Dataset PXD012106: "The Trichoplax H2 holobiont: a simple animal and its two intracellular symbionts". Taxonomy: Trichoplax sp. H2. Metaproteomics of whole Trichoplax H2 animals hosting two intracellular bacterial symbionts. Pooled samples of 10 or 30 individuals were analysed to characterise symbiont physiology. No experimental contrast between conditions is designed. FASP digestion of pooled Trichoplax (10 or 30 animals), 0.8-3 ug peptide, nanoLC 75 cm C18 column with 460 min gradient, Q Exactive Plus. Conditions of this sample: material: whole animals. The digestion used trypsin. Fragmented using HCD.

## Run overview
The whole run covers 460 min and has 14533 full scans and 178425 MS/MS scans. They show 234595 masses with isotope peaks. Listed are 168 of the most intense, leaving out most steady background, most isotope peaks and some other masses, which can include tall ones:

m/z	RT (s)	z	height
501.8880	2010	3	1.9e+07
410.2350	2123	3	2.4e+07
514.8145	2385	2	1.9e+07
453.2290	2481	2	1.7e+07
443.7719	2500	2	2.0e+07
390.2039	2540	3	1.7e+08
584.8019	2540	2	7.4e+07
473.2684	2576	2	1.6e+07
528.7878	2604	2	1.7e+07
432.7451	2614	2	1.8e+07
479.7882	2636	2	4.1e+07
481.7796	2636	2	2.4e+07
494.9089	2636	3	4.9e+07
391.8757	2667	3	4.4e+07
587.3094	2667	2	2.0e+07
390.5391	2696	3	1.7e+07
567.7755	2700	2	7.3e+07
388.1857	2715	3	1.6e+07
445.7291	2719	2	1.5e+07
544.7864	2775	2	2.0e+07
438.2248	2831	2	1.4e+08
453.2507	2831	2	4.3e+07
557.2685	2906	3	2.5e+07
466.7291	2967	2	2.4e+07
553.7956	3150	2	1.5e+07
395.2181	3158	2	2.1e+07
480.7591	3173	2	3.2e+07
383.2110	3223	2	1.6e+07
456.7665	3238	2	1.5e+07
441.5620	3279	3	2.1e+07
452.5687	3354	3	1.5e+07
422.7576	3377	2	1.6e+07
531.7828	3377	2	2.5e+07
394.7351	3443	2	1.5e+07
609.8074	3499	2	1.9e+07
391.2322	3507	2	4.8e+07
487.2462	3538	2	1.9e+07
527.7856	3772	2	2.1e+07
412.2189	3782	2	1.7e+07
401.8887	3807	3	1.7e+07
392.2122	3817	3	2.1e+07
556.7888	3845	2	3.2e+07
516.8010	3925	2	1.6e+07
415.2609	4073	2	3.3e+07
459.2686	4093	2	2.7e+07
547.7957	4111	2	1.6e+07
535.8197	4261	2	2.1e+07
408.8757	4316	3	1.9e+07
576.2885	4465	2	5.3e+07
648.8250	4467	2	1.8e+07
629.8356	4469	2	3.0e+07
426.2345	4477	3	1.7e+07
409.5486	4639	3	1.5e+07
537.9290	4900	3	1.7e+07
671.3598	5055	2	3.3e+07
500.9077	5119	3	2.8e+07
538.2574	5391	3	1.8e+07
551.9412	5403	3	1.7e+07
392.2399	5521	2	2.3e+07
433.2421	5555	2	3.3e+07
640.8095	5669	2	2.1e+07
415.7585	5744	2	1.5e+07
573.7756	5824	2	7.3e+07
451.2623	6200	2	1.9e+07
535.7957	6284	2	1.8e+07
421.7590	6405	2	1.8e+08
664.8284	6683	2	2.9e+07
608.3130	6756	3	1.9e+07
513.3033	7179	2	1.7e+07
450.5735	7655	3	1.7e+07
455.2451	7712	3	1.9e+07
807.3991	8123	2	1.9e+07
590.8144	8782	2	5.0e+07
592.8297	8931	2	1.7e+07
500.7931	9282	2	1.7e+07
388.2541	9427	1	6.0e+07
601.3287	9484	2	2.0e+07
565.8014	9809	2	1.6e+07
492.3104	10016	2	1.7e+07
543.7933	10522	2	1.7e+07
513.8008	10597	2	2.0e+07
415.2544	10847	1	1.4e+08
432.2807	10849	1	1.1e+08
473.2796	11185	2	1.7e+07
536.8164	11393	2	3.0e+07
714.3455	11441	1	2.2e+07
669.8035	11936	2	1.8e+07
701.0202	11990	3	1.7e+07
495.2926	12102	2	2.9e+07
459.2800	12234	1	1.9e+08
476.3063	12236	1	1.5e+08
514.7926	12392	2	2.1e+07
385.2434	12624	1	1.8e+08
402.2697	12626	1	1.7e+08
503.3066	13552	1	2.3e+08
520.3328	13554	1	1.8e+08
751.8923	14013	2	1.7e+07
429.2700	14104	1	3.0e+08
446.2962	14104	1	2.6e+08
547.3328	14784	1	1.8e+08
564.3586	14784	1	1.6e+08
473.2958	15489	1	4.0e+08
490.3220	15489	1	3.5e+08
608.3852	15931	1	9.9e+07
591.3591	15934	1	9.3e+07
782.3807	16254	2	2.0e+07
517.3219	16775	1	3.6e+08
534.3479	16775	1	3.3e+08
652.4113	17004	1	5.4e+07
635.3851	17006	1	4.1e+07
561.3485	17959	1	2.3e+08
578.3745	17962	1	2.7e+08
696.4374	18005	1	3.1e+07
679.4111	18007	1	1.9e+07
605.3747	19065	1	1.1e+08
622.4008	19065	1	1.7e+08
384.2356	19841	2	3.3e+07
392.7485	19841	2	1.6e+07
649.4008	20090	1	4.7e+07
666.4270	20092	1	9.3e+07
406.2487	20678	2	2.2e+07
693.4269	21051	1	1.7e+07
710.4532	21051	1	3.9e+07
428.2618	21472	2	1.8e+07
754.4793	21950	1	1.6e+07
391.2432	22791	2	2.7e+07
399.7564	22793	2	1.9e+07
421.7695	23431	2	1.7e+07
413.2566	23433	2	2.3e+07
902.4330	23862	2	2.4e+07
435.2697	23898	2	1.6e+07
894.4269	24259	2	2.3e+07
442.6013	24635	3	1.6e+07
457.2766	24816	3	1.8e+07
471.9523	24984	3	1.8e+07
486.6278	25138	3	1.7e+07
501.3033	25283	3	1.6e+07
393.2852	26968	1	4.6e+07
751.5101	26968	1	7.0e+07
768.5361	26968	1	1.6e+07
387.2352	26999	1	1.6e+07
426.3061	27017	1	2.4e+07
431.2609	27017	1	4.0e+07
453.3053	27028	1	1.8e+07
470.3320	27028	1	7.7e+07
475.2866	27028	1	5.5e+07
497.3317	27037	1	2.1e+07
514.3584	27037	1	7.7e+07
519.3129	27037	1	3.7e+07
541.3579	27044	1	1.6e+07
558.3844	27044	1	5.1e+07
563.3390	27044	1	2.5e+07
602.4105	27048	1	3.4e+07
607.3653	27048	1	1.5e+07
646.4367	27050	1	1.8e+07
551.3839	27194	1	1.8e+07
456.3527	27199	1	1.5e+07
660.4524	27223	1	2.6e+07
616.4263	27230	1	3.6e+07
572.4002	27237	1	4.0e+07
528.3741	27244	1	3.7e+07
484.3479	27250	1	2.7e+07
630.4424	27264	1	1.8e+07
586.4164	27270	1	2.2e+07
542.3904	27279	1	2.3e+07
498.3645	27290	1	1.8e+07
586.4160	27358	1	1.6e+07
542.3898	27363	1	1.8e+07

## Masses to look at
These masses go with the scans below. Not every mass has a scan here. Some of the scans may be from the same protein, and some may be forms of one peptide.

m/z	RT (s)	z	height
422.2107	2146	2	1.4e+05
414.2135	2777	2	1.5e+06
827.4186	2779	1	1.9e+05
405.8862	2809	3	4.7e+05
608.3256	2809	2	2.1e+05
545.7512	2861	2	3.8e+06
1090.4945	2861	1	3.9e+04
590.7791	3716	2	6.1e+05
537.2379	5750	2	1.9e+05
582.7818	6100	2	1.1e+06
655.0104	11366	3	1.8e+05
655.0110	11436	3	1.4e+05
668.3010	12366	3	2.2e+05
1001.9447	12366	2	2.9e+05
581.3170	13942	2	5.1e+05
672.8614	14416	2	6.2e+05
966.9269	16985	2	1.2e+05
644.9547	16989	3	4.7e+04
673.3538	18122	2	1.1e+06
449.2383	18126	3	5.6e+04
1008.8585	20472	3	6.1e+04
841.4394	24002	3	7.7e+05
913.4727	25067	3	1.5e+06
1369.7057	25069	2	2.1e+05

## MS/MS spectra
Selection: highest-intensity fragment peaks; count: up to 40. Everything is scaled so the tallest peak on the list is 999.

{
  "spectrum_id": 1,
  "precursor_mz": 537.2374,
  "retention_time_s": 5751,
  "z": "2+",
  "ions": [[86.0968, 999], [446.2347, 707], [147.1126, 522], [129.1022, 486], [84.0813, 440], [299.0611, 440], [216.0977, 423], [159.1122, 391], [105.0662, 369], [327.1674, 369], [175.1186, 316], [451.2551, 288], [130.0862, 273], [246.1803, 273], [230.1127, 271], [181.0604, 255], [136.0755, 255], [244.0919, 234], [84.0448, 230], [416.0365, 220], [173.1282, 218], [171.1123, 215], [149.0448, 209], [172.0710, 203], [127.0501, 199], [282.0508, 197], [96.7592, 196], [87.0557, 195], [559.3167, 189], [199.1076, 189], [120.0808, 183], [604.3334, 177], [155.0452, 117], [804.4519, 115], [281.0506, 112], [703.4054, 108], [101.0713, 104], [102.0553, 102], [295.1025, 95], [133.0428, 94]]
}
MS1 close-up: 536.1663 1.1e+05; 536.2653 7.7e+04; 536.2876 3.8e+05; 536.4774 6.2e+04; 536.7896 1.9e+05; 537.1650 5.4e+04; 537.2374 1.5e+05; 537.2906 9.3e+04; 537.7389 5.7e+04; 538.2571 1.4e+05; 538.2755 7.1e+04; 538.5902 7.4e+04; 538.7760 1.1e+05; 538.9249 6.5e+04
Marked peaks: {"Imm-L/I": 86.0968, "y4": 446.2347, "y1": 175.1186, "a1": 84.0448, "Imm-N": 87.0557, "y5": 559.3167, "Imm-Q": 101.0713, "Imm-E": 102.0553, "Imm-C(cam)": 133.0428}
Putative peptide: [-17.0265]-QC[+57.0215]NELPSSR
Confidence: 90%

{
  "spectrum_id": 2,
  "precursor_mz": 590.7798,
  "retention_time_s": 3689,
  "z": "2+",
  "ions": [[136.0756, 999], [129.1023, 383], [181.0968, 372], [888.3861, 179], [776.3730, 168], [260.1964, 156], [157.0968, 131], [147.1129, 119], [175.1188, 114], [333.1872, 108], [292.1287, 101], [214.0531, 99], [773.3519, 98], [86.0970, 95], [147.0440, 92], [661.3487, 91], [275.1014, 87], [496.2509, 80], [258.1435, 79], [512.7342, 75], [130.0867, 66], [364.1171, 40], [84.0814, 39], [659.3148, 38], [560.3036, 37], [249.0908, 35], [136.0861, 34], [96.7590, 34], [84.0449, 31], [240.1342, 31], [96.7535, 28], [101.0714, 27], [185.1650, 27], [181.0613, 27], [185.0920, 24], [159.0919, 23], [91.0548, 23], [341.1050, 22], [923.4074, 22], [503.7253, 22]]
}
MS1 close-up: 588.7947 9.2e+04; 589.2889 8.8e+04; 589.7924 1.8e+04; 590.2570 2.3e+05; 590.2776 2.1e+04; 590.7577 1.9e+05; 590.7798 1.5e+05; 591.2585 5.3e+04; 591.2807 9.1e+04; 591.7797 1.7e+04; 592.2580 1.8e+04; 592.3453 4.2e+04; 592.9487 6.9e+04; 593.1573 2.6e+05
Marked peaks: {"a2": 129.1023, "y8": 776.3730, "y2": 260.1964, "b2": 157.0968, "y1": 147.1129, "Imm-L/I": 86.0970, "y7": 661.3487, "b3": 258.1435, "y10 2+": 512.7342, "y1-NH3": 130.0867, "internal TM[+15.9949]D": 364.1171, "Imm-K-NH3": 84.0814, "y6": 560.3036, "b3-H2O": 240.1342, "y9": 923.4074, "y10-H2O 2+": 503.7253}
Putative peptide: GVTM[+15.9949]DTGGADLK
Confidence: 99%

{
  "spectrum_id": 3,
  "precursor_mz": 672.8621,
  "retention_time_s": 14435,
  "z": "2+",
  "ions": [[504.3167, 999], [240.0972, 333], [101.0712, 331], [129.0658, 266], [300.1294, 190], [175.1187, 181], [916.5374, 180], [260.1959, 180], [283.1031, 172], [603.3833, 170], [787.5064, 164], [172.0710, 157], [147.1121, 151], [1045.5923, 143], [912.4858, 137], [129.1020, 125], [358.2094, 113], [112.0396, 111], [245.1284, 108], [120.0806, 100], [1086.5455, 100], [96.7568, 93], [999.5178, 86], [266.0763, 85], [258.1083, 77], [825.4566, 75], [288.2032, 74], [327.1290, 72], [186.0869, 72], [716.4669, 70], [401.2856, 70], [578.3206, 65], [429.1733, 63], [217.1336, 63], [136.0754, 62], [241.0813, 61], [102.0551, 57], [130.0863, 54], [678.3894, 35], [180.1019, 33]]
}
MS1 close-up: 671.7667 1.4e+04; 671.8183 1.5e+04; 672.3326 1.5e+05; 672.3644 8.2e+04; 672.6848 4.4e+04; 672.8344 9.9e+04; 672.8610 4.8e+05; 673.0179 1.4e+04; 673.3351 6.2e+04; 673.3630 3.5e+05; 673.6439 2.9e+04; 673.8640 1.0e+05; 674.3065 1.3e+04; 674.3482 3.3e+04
Marked peaks: {"y4": 504.3167, "internal QE-H2O": 240.0972, "Imm-Q": 101.0712, "b3": 300.1294, "y2": 260.1959, "b3-NH3": 283.1031, "y5": 603.3833, "y7": 787.5064, "b2": 172.0710, "y1": 147.1121, "y9": 1045.5923, "y1-H2O": 129.1020, "internal PFL": 358.2094, "internal PF": 245.1284, "Imm-F": 120.0806, "internal QE": 258.1083, "internal GQ": 186.0869, "y6": 716.4669, "y10-H2O 2+": 578.3206, "b4": 429.1733, "internal PF-CO": 217.1336, "Imm-E": 102.0551, "y1-NH3": 130.0863}
Putative peptide: NGQEEALVPFLK
Confidence: 99%

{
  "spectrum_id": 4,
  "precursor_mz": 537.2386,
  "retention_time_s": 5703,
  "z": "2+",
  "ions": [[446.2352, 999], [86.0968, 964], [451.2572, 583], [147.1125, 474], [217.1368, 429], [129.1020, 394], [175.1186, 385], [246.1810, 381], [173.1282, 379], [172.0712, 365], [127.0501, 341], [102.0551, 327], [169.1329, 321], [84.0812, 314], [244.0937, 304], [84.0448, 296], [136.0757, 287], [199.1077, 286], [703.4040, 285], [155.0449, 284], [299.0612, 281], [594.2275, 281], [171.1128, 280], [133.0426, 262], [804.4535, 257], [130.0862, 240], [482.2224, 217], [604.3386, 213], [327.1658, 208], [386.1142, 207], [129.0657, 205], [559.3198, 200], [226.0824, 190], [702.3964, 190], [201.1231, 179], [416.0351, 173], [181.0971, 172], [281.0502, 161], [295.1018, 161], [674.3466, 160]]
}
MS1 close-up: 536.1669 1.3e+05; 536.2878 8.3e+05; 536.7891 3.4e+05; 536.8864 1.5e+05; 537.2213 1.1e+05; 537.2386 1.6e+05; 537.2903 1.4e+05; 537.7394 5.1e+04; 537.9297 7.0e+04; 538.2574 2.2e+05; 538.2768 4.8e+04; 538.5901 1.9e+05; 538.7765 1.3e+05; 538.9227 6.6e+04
Same precursor as scan 1. Recurring here: scan 1's y1, y4 and y5.
Marked peaks: {"y4": 446.2352, "Imm-L/I": 86.0968, "y1": 175.1186, "Imm-E": 102.0551, "a1": 84.0448, "Imm-C(cam)": 133.0426, "b3": 386.1142, "y5": 559.3198}
Putative peptide: [-17.0265]-QC[+57.0215]NELPSSR
Confidence: 95%

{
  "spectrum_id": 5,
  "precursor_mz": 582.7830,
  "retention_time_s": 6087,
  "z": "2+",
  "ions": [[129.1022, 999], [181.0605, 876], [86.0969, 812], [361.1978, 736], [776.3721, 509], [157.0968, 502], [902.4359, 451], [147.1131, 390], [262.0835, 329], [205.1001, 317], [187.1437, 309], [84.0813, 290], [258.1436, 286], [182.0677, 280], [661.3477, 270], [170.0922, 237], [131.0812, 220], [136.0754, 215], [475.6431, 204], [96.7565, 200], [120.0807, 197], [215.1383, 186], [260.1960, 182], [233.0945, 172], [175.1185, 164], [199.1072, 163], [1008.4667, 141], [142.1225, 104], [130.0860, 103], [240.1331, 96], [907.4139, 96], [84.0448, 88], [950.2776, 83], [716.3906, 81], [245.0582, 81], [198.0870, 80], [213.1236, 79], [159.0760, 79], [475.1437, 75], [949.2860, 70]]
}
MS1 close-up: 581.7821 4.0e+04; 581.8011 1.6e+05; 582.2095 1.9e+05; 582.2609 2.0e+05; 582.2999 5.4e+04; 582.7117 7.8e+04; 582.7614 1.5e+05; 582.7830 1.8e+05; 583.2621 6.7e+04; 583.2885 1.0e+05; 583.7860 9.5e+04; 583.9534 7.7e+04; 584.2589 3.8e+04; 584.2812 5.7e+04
Against scan 2, the neutral mass is about 15.99 Da lighter. The peaks in common include that scan's b2, b3, y1, y2, y7 and y8. Moved by the same mass: scan 2's y9 to 907.4139.
Marked peaks: {"a2": 129.1022, "Imm-L/I": 86.0969, "y8": 776.3721, "b2": 157.0968, "y1": 147.1131, "internal TM-CO": 205.1001, "Imm-K-NH3": 84.0813, "b3": 258.1436, "y7": 661.3477, "internal TG-CO": 131.0812, "y2": 260.1960, "internal TM": 233.0945, "y10": 1008.4667, "y1-NH3": 130.0860, "b3-H2O": 240.1331, "y9": 907.4139, "internal TG": 159.0760}
Putative peptide: GVTMDTGGADLK
Confidence: 99%

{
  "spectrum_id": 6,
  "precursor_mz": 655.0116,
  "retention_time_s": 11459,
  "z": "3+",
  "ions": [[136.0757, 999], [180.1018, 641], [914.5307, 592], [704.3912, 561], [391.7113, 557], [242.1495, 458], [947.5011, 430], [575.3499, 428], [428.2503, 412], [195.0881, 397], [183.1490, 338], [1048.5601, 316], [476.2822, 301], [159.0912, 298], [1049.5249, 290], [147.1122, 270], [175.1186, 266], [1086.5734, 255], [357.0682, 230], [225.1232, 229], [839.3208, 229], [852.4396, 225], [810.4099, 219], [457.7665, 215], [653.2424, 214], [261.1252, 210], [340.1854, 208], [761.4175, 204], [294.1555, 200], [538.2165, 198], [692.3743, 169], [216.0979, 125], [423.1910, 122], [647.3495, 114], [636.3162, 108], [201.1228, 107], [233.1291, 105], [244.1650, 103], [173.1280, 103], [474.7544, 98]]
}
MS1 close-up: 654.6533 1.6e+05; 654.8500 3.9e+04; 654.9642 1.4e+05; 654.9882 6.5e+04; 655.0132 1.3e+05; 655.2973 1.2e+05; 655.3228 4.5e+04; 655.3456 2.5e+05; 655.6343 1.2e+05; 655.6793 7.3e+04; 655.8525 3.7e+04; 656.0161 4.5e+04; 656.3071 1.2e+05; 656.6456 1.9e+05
Marked peaks: {"y8": 914.5307, "y6": 704.3912, "b2": 242.1495, "y5": 575.3499, "y4": 476.2822, "y1": 175.1186, "y10": 1086.5734, "b2-NH3": 225.1232, "y16-H2O 2+": 852.4396, "y8 2+": 457.7665, "internal PLE": 340.1854, "b6": 636.3162}
Putative peptide: LQEAGHQIGDPLEVSTLR
Confidence: 99%

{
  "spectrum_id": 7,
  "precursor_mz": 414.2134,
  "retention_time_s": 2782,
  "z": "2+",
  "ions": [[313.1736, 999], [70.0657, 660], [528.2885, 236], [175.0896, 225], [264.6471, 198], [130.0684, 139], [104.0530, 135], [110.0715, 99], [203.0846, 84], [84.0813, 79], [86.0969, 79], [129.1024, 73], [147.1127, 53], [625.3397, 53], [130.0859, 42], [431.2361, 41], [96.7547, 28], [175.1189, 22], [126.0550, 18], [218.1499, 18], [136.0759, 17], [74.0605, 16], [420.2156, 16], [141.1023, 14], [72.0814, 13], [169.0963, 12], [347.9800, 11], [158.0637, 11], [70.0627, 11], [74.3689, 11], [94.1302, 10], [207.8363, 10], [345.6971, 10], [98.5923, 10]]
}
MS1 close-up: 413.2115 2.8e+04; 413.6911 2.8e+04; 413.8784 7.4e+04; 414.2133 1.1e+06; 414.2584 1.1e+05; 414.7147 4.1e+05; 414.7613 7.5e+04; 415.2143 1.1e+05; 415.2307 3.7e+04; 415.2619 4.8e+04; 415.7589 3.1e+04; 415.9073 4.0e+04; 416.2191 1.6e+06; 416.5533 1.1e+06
Marked peaks: {"y6 2+": 313.1736, "Imm-P": 70.0657, "y5": 528.2885, "a2": 175.0896, "y5 2+": 264.6471, "Imm-M": 104.0530, "b2": 203.0846, "y6": 625.3397, "y4": 431.2361, "y1": 175.1189, "internal AP-CO": 141.1023, "internal AP": 169.0963}
Putative peptide: MAPPNAAR
Confidence: 98%

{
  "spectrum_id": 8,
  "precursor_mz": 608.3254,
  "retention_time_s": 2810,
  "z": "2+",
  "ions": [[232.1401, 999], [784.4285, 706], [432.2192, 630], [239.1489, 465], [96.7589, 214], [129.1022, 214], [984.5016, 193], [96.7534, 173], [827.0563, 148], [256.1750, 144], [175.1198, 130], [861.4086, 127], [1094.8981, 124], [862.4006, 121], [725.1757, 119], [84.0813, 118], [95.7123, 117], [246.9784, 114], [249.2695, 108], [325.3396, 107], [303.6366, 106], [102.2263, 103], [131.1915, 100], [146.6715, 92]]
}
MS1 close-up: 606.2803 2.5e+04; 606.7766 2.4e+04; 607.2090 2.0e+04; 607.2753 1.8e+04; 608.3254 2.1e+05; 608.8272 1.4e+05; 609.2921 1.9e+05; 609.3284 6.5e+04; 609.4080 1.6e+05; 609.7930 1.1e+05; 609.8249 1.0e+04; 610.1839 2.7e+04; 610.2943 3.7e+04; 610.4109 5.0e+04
Marked peaks: {"y2": 232.1401, "b7": 784.4285, "y4": 432.2192, "b2-NH3": 239.1489, "b9": 984.5016, "b2": 256.1750, "y1": 175.1198, "y8": 861.4086}
Putative peptide: VRVVNTDAEGR
Confidence: 99%

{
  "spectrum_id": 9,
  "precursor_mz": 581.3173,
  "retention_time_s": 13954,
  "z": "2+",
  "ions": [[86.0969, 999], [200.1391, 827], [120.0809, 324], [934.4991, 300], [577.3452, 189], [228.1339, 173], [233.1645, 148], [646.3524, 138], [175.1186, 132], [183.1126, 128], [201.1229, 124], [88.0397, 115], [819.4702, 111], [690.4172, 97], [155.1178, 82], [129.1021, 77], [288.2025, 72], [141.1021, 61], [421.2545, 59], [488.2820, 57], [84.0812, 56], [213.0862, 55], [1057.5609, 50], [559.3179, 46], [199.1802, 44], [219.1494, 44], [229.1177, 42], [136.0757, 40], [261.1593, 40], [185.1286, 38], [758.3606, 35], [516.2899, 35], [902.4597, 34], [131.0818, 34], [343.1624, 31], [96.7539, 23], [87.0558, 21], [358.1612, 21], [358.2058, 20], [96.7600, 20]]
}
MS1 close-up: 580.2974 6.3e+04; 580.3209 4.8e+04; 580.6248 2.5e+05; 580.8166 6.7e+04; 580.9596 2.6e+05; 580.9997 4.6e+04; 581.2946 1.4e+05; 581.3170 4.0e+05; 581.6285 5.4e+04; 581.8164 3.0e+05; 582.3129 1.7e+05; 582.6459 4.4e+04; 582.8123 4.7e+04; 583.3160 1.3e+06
Marked peaks: {"Imm-L/I": 86.0969, "a2": 200.1391, "Imm-F": 120.0809, "y8": 934.4991, "y5": 577.3452, "b2": 228.1339, "y1": 175.1186, "internal ID-CO": 201.1229, "Imm-D": 88.0397, "y7": 819.4702, "y3": 421.2545, "internal ID": 229.1177, "b3": 343.1624, "a1": 87.0558, "internal IDE": 358.1612}
Putative peptide: NIDELGVFVR
Confidence: 99%

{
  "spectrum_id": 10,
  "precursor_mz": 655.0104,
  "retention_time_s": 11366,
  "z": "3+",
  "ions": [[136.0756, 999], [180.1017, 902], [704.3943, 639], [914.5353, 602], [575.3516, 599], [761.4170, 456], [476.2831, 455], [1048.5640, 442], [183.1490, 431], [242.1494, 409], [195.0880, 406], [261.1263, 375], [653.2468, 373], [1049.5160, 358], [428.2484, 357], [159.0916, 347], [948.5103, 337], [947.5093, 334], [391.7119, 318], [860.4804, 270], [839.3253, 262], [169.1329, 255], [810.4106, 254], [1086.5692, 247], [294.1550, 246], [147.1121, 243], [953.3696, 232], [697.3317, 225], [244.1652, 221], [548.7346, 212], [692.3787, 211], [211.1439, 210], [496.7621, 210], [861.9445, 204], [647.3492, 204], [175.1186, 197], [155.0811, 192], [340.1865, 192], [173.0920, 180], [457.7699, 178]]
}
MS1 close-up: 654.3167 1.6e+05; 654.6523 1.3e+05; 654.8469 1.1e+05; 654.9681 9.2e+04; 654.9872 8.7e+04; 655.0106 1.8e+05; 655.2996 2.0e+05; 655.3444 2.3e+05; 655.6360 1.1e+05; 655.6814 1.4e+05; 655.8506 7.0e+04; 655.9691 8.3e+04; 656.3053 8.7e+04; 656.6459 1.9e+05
Same precursor as scan 6, but 2 min earlier. Shared peaks include that scan's b2, y1, y4, y5, y6, y8, y8 2+ and y10.
Marked peaks: {"y6": 704.3943, "y8": 914.5353, "y5": 575.3516, "y14 2+": 761.4170, "y4": 476.2831, "b2": 242.1494, "b10": 1049.5160, "y10": 1086.5692, "y1": 175.1186, "internal PLE": 340.1865, "y8 2+": 457.7699}
Putative peptide: LQEAGHQIGDPLEVSTLR
Confidence: 90%

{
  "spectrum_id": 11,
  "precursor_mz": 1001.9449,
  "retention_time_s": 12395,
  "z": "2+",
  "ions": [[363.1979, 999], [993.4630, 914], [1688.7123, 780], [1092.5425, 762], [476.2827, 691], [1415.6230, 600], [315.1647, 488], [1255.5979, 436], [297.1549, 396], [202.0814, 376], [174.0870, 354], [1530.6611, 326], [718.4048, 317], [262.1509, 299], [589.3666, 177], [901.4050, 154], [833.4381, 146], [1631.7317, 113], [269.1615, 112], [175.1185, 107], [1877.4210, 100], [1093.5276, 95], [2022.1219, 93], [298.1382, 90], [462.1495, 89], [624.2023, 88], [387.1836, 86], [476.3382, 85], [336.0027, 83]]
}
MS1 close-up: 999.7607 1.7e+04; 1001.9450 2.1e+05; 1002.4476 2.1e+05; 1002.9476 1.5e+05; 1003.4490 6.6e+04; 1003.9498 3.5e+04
Marked peaks: {"y3": 363.1979, "y8": 993.4630, "y14": 1688.7123, "y9": 1092.5425, "y4": 476.2827, "y11": 1415.6230, "b3": 315.1647, "y10": 1255.5979, "b3-H2O": 297.1549, "b2": 202.0814, "a2": 174.0870, "y12": 1530.6611, "y6": 718.4048, "y2": 262.1509, "y5": 589.3666, "y15 2+": 901.4050, "y7": 833.4381, "y1": 175.1185, "b3-NH3": 298.1382, "internal IGTD": 387.1836}
Putative peptide: NSIGTDC[+57.0215]YVC[+57.0215]DEIITSR
Confidence: 99%

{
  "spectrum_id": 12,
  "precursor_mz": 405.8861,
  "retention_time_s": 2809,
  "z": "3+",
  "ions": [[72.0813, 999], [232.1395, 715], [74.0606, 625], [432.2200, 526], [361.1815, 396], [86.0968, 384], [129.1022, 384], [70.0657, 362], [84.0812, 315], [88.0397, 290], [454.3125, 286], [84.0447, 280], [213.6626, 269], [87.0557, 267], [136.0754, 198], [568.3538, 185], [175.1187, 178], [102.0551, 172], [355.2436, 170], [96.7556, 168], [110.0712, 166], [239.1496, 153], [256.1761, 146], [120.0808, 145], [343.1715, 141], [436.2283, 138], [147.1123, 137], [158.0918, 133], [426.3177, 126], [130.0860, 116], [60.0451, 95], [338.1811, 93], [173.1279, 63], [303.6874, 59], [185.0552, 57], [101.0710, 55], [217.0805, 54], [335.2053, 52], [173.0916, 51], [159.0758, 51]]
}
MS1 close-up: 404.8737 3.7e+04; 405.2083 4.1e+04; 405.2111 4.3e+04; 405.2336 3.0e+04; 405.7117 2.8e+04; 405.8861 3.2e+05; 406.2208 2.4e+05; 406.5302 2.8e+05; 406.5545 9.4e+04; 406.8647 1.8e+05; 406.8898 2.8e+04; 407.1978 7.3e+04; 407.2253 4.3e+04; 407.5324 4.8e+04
The same neutral mass as scan 8, in a different charge state and at about the same time. Recurring here: scan 8's b2, y1, y2 and y4.
Marked peaks: {"Imm-V": 72.0813, "y2": 232.1395, "Imm-T": 74.0606, "y4": 432.2200, "y3": 361.1815, "Imm-D": 88.0397, "b4": 454.3125, "Imm-E-H2O": 84.0447, "Imm-N": 87.0557, "b5": 568.3538, "y1": 175.1187, "Imm-E": 102.0551, "b3": 355.2436, "b2-NH3": 239.1496, "b2": 256.1761, "b2-NH3 2+": 120.0808, "y3-H2O": 343.1715, "y1-NH3": 158.0918, "a4": 426.3177, "internal TD": 217.0805, "b6 2+": 335.2053}
Putative peptide: VRVVNTDAEGR
Confidence: 99%

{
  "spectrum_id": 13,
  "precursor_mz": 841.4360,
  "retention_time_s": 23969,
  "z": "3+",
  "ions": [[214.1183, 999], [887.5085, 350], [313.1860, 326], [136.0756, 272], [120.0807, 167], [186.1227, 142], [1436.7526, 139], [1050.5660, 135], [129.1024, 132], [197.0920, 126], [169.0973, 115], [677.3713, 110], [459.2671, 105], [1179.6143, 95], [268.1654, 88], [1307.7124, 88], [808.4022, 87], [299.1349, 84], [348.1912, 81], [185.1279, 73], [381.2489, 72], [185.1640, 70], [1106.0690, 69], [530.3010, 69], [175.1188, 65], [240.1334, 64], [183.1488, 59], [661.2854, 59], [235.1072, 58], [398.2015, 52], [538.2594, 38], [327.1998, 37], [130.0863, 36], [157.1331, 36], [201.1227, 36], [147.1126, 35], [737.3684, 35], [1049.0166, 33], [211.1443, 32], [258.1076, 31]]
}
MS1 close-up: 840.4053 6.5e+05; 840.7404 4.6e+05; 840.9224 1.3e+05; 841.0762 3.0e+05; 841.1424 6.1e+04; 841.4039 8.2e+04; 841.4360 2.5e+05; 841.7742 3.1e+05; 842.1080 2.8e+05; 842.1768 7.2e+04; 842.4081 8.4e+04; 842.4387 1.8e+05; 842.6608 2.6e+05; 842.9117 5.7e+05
Marked peaks: {"b2": 214.1183, "y8": 887.5085, "b3": 313.1860, "Imm-Y": 136.0756, "Imm-F": 120.0807, "a2": 186.1227, "y12": 1436.7526, "y9": 1050.5660, "b2-NH3": 197.0920, "y6": 677.3713, "y4": 459.2671, "y10": 1179.6143, "y11": 1307.7124, "y5": 530.3010, "y1": 175.1188, "internal PL-CO": 183.1488, "internal NVI": 327.1998, "internal IS": 201.1227, "y18 2+": 1049.0166, "internal PL": 211.1443}
Putative peptide: VNVISDVDMIEKEYPLFAAVNR
Confidence: 99%

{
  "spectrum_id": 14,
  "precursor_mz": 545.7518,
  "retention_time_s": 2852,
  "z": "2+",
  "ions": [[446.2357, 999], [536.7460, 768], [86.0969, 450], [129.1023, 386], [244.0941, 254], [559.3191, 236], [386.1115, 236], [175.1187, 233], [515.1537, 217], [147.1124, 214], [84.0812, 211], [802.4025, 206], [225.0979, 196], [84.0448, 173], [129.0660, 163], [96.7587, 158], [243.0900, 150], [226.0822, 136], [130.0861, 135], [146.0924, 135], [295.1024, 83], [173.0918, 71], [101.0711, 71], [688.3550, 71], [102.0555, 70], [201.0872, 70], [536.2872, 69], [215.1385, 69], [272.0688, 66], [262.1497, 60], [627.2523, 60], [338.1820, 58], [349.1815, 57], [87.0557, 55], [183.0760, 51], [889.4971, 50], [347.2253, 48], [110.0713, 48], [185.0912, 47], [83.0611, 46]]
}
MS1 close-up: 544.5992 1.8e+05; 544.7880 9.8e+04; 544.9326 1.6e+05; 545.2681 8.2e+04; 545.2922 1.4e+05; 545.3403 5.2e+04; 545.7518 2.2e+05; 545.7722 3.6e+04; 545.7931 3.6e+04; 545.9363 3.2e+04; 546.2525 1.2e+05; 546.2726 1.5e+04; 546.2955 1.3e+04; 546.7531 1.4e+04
Compared with scan 4, this peptide measures about 17.03 Da heavier. The peaks in common include that scan's y1, y4 and y5.
Marked peaks: {"y4": 446.2357, "p-H2O 2+": 536.7460, "Imm-L/I": 86.0969, "internal NE": 244.0941, "y5": 559.3191, "b3-NH3": 386.1115, "y1": 175.1187, "b4-NH3": 515.1537, "y7": 802.4025, "Imm-E-H2O": 84.0448, "internal NE-H2O": 226.0822, "a1": 101.0711, "y6": 688.3550, "Imm-E": 102.0555, "b2-NH3": 272.0688, "y2": 262.1497, "b5-H2O": 627.2523, "y3": 349.1815, "Imm-N": 87.0557, "internal PS": 185.0912}
Putative peptide: QC[+57.0215]NELPSSR
Confidence: 99%

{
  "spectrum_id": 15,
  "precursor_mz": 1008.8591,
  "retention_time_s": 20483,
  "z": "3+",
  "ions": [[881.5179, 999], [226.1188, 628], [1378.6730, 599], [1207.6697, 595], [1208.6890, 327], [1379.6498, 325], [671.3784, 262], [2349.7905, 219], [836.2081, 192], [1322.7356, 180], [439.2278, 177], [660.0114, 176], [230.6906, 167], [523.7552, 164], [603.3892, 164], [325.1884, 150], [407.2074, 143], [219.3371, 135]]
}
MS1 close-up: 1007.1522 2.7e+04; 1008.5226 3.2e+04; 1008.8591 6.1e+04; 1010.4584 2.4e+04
Marked peaks: {"y8": 881.5179, "internal PQ": 226.1188, "b13": 1378.6730, "y12": 1207.6697, "y6": 671.3784, "internal PQVN": 439.2278, "internal PQV": 325.1884}
Putative peptide: YTHLDIAGSSGLYPQVNPTGAPLPSLAQR picked at isotope +1
Confidence: 60%

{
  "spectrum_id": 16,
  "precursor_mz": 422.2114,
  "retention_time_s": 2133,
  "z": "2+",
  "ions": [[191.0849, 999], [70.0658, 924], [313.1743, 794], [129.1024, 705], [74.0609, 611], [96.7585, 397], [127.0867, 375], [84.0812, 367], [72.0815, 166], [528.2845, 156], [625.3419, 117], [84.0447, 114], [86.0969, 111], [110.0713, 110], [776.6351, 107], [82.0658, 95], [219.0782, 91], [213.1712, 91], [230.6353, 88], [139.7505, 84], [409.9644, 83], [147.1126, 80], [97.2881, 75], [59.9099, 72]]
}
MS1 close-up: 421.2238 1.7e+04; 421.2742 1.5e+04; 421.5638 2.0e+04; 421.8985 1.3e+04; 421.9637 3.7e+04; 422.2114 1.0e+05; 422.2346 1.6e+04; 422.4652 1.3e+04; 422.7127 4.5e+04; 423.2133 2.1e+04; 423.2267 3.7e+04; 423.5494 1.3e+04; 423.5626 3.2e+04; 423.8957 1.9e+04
Compared with scan 7, the neutral mass is about 16.00 Da heavier. The peaks in common include that scan's y5, y6 and y6 2+. Shifted by that mass: that scan's b2 to 219.0782.
Marked peaks: {"a2": 191.0849, "Imm-P": 70.0658, "y6 2+": 313.1743, "y5": 528.2845, "y6": 625.3419, "b2": 219.0782}
Putative peptide: M[+15.9949]APPNAAR
Confidence: 90%

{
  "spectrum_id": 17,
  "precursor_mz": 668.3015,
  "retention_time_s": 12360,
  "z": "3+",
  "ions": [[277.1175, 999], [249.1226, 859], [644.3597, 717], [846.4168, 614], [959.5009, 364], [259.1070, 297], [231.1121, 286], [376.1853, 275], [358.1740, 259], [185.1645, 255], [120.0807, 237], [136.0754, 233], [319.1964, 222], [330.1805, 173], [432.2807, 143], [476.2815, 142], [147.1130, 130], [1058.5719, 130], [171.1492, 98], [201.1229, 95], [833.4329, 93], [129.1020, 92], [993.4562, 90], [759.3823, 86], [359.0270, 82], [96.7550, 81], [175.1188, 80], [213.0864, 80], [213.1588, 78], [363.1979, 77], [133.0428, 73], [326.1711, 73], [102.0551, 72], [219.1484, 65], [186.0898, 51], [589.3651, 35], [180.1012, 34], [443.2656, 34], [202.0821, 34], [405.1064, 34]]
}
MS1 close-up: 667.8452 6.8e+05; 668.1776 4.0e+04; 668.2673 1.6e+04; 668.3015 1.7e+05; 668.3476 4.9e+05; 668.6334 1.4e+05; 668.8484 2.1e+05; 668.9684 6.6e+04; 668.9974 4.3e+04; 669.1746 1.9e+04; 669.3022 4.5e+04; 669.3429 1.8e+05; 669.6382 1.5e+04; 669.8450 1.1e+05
Same neutral mass as scan 11, in a different charge state. Recurring here: that scan's b2, y1, y3, y4, y5, y7 and y8.
Marked peaks: {"Imm-Y": 136.0754, "y4": 476.2815, "y7": 833.4329, "y8": 993.4562, "y1": 175.1188, "y3": 363.1979, "Imm-C(cam)": 133.0428, "Imm-E": 102.0551, "y5": 589.3651, "b2": 202.0821}
Putative peptide: NSIGTDC[+57.0215]YVC[+57.0215]DEIITSR
Confidence: 90%
Probable co-eluting peptide: EFVISDPDITAK/2 at m/z 667.85, with y1 147.1130, b2 277.1175, y3 319.1964, b3 376.1853, y4 432.2807, y6 644.3597, y7 759.3823, y8 846.4168, y9 959.5009, y10 1058.5719

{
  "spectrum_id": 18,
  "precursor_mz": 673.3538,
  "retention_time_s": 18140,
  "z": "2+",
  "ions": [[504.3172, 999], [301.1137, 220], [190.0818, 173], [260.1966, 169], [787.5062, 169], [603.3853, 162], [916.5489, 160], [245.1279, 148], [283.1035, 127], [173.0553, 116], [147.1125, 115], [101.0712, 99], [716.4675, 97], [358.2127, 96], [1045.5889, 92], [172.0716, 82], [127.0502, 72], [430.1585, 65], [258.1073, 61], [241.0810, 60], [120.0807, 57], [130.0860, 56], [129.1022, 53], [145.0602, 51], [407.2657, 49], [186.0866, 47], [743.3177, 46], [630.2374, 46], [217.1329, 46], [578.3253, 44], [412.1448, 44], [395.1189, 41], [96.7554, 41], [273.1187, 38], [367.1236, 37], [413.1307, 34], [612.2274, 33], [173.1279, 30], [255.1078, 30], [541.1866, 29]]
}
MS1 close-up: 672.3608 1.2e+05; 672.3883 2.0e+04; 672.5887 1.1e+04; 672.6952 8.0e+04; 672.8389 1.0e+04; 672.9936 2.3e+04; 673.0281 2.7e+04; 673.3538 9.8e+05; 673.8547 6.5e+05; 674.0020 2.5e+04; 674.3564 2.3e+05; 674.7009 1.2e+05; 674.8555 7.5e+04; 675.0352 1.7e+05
Relative to scan 3, the neutral mass is about 0.98 Da heavier. The peaks in common include scan 3's y1, y2, y4, y5, y6, y7 and y9. Shifted by that mass: scan 3's b2 to 173.0553, b3 to 301.1137, b4 to 430.1585.
Marked peaks: {"y4": 504.3172, "b3": 301.1137, "y2": 260.1966, "y7": 787.5062, "y5": 603.3853, "y8": 916.5489, "internal PF": 245.1279, "b3-H2O": 283.1035, "b2": 173.0553, "y1": 147.1125, "Imm-Q": 101.0712, "y6": 716.4675, "internal PFL": 358.2127, "y9": 1045.5889, "b4": 430.1585, "internal QE": 258.1073, "Imm-F": 120.0807, "y1-NH3": 130.0860, "y1-H2O": 129.1022, "a2": 145.0602, "y3": 407.2657, "internal GQ": 186.0866, "b7": 743.3177, "b6": 630.2374, "internal PF-CO": 217.1329, "y10-H2O 2+": 578.3253, "b4-H2O": 412.1448, "a3": 273.1187, "b4-NH3": 413.1307, "b6-H2O": 612.2274, "b5-H2O": 541.1866}
Putative peptide: N[+0.9840]GQEEALVPFLK
Confidence: 98%

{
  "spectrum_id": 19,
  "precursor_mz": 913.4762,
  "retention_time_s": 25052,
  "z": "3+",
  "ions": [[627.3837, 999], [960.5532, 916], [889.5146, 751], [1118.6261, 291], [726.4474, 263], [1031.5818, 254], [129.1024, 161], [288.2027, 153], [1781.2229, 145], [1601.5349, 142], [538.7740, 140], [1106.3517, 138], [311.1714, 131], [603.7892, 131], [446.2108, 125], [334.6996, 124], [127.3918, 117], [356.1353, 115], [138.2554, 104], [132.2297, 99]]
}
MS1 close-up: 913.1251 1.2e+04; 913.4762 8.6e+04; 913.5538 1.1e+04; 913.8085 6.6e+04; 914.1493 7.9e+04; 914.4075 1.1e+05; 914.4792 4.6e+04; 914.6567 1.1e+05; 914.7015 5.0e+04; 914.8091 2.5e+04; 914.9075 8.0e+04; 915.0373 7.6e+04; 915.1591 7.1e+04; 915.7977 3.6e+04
Marked peaks: {"y5": 627.3837, "y8": 960.5532, "y7": 889.5146, "y10": 1118.6261, "y6": 726.4474, "y9": 1031.5818, "y2": 288.2027}
Putative peptide: ETPFSNSFEAGVLGALSAAYVPLELR
Confidence: 90%

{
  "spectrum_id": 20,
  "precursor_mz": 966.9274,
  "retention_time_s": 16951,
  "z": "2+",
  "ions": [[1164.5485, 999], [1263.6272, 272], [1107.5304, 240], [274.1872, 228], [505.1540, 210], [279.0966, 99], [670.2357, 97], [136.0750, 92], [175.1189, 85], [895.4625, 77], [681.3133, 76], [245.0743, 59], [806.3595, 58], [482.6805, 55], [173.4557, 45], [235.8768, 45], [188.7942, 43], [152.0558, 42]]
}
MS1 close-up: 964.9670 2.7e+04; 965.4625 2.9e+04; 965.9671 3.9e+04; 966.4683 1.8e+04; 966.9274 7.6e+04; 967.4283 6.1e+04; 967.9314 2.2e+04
Marked peaks: {"y10": 1164.5485, "y11": 1263.6272, "y9": 1107.5304, "y2": 274.1872, "b4-H2O": 505.1540, "internal DY": 279.0966, "b5": 670.2357, "Imm-Y": 136.0750, "y1": 175.1189, "y7": 895.4625, "y5": 681.3133, "b2": 245.0743}
Putative peptide: EDYDFVGPDTIYEDVR
Confidence: 99%

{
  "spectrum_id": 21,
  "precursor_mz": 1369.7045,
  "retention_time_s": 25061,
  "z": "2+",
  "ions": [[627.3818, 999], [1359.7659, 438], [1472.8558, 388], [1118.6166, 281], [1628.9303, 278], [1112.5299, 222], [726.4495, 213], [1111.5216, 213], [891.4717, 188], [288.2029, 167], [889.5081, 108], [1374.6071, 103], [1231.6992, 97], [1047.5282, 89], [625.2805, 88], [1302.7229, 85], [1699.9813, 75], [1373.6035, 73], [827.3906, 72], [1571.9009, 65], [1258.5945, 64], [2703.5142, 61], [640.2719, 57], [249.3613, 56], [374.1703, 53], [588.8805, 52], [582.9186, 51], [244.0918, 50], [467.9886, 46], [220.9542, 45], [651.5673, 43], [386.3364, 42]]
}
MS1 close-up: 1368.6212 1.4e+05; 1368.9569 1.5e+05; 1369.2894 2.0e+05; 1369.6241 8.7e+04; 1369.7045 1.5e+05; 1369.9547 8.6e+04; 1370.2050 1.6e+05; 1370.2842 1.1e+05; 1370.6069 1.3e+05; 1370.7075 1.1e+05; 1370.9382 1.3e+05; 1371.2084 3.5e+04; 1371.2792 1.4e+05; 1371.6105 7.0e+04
The same neutral mass as scan 19, at another charge and at about the same time. Shared peaks include that scan's y2, y5, y6, y7 and y10.
Marked peaks: {"y5": 627.3818, "y13": 1359.7659, "y14": 1472.8558, "y10": 1118.6166, "y16": 1628.9303, "y6": 726.4495, "y2": 288.2029, "y7": 889.5081, "y11": 1231.6992, "y12": 1302.7229, "y17": 1699.9813, "y15": 1571.9009}
Putative peptide: ETPFSNSFEAGVLGALSAAYVPLELR
Confidence: 90%

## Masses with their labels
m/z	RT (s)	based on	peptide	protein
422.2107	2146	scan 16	M[+15.9949]APPNAAR	Cytosol aminopeptidase domain-containing protein (B3S3I1)
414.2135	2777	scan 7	MAPPNAAR	Cytosol aminopeptidase domain-containing protein (B3S3I1)
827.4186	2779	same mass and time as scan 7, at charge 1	MAPPNAAR	Cytosol aminopeptidase domain-containing protein (B3S3I1)
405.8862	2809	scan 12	VRVVNTDAEGR	Cytosol aminopeptidase domain-containing protein (B3S3I1)
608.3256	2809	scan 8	VRVVNTDAEGR	Cytosol aminopeptidase domain-containing protein (B3S3I1)
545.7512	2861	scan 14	QC[+57.0215]NELPSSR	Cytosol aminopeptidase domain-containing protein (B3S3I1)
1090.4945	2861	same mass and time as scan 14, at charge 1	QC[+57.0215]NELPSSR	Cytosol aminopeptidase domain-containing protein (B3S3I1)
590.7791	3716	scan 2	GVTM[+15.9949]DTGGADLK	Cytosol aminopeptidase domain-containing protein (B3S3I1)
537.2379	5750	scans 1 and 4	[-17.0265]-QC[+57.0215]NELPSSR	Cytosol aminopeptidase domain-containing protein (B3S3I1)
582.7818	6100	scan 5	GVTMDTGGADLK	Cytosol aminopeptidase domain-containing protein (B3S3I1)
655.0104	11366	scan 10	LQEAGHQIGDPLEVSTLR	Cytosol aminopeptidase domain-containing protein (B3S3I1)
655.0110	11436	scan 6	LQEAGHQIGDPLEVSTLR	Cytosol aminopeptidase domain-containing protein (B3S3I1)
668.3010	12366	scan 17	NSIGTDC[+57.0215]YVC[+57.0215]DEIITSR	Cytosol aminopeptidase domain-containing protein (B3S3I1)
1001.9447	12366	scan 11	NSIGTDC[+57.0215]YVC[+57.0215]DEIITSR	Cytosol aminopeptidase domain-containing protein (B3S3I1)
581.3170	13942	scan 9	NIDELGVFVR	Cytosol aminopeptidase domain-containing protein (B3S3I1)
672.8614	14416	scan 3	NGQEEALVPFLK	Cytosol aminopeptidase domain-containing protein (B3S3I1)
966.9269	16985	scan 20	EDYDFVGPDTIYEDVR	Cytosol aminopeptidase domain-containing protein (B3S3I1)
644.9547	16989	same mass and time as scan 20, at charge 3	EDYDFVGPDTIYEDVR	Cytosol aminopeptidase domain-containing protein (B3S3I1)
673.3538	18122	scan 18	N[+0.9840]GQEEALVPFLK	Cytosol aminopeptidase domain-containing protein (B3S3I1)
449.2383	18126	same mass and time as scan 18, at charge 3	N[+0.9840]GQEEALVPFLK	Cytosol aminopeptidase domain-containing protein (B3S3I1)
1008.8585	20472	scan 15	YTHLDIAGSSGLYPQVNPTGAPLPSLAQR picked at isotope +1 (uncertain)	Cytosol aminopeptidase domain-containing protein (B3S3I1), if the peptide is right
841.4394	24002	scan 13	VNVISDVDMIEKEYPLFAAVNR	Cytosol aminopeptidase domain-containing protein (B3S3I1)
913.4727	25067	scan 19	ETPFSNSFEAGVLGALSAAYVPLELR	Cytosol aminopeptidase domain-containing protein (B3S3I1)
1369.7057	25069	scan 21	ETPFSNSFEAGVLGALSAAYVPLELR	Cytosol aminopeptidase domain-containing protein (B3S3I1)

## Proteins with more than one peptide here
- Scans 1, 2, 3, 4, 5, 6, 7, 8, 9, 10, 11, 12, 13, 14, 16, 17, 18, 19, 20 and 21: 11 peptides of Cytosol aminopeptidase domain-containing protein (TRIADDRAFT_28416, B3S3I1, Trichoplax adhaerens). These scans cover residues 44-69, 78-99, 119-126, 139-160, 193-204, 248-264, 269-279, 337-354 and 356-380 of its 445 residues. Scan 15 may belong here too.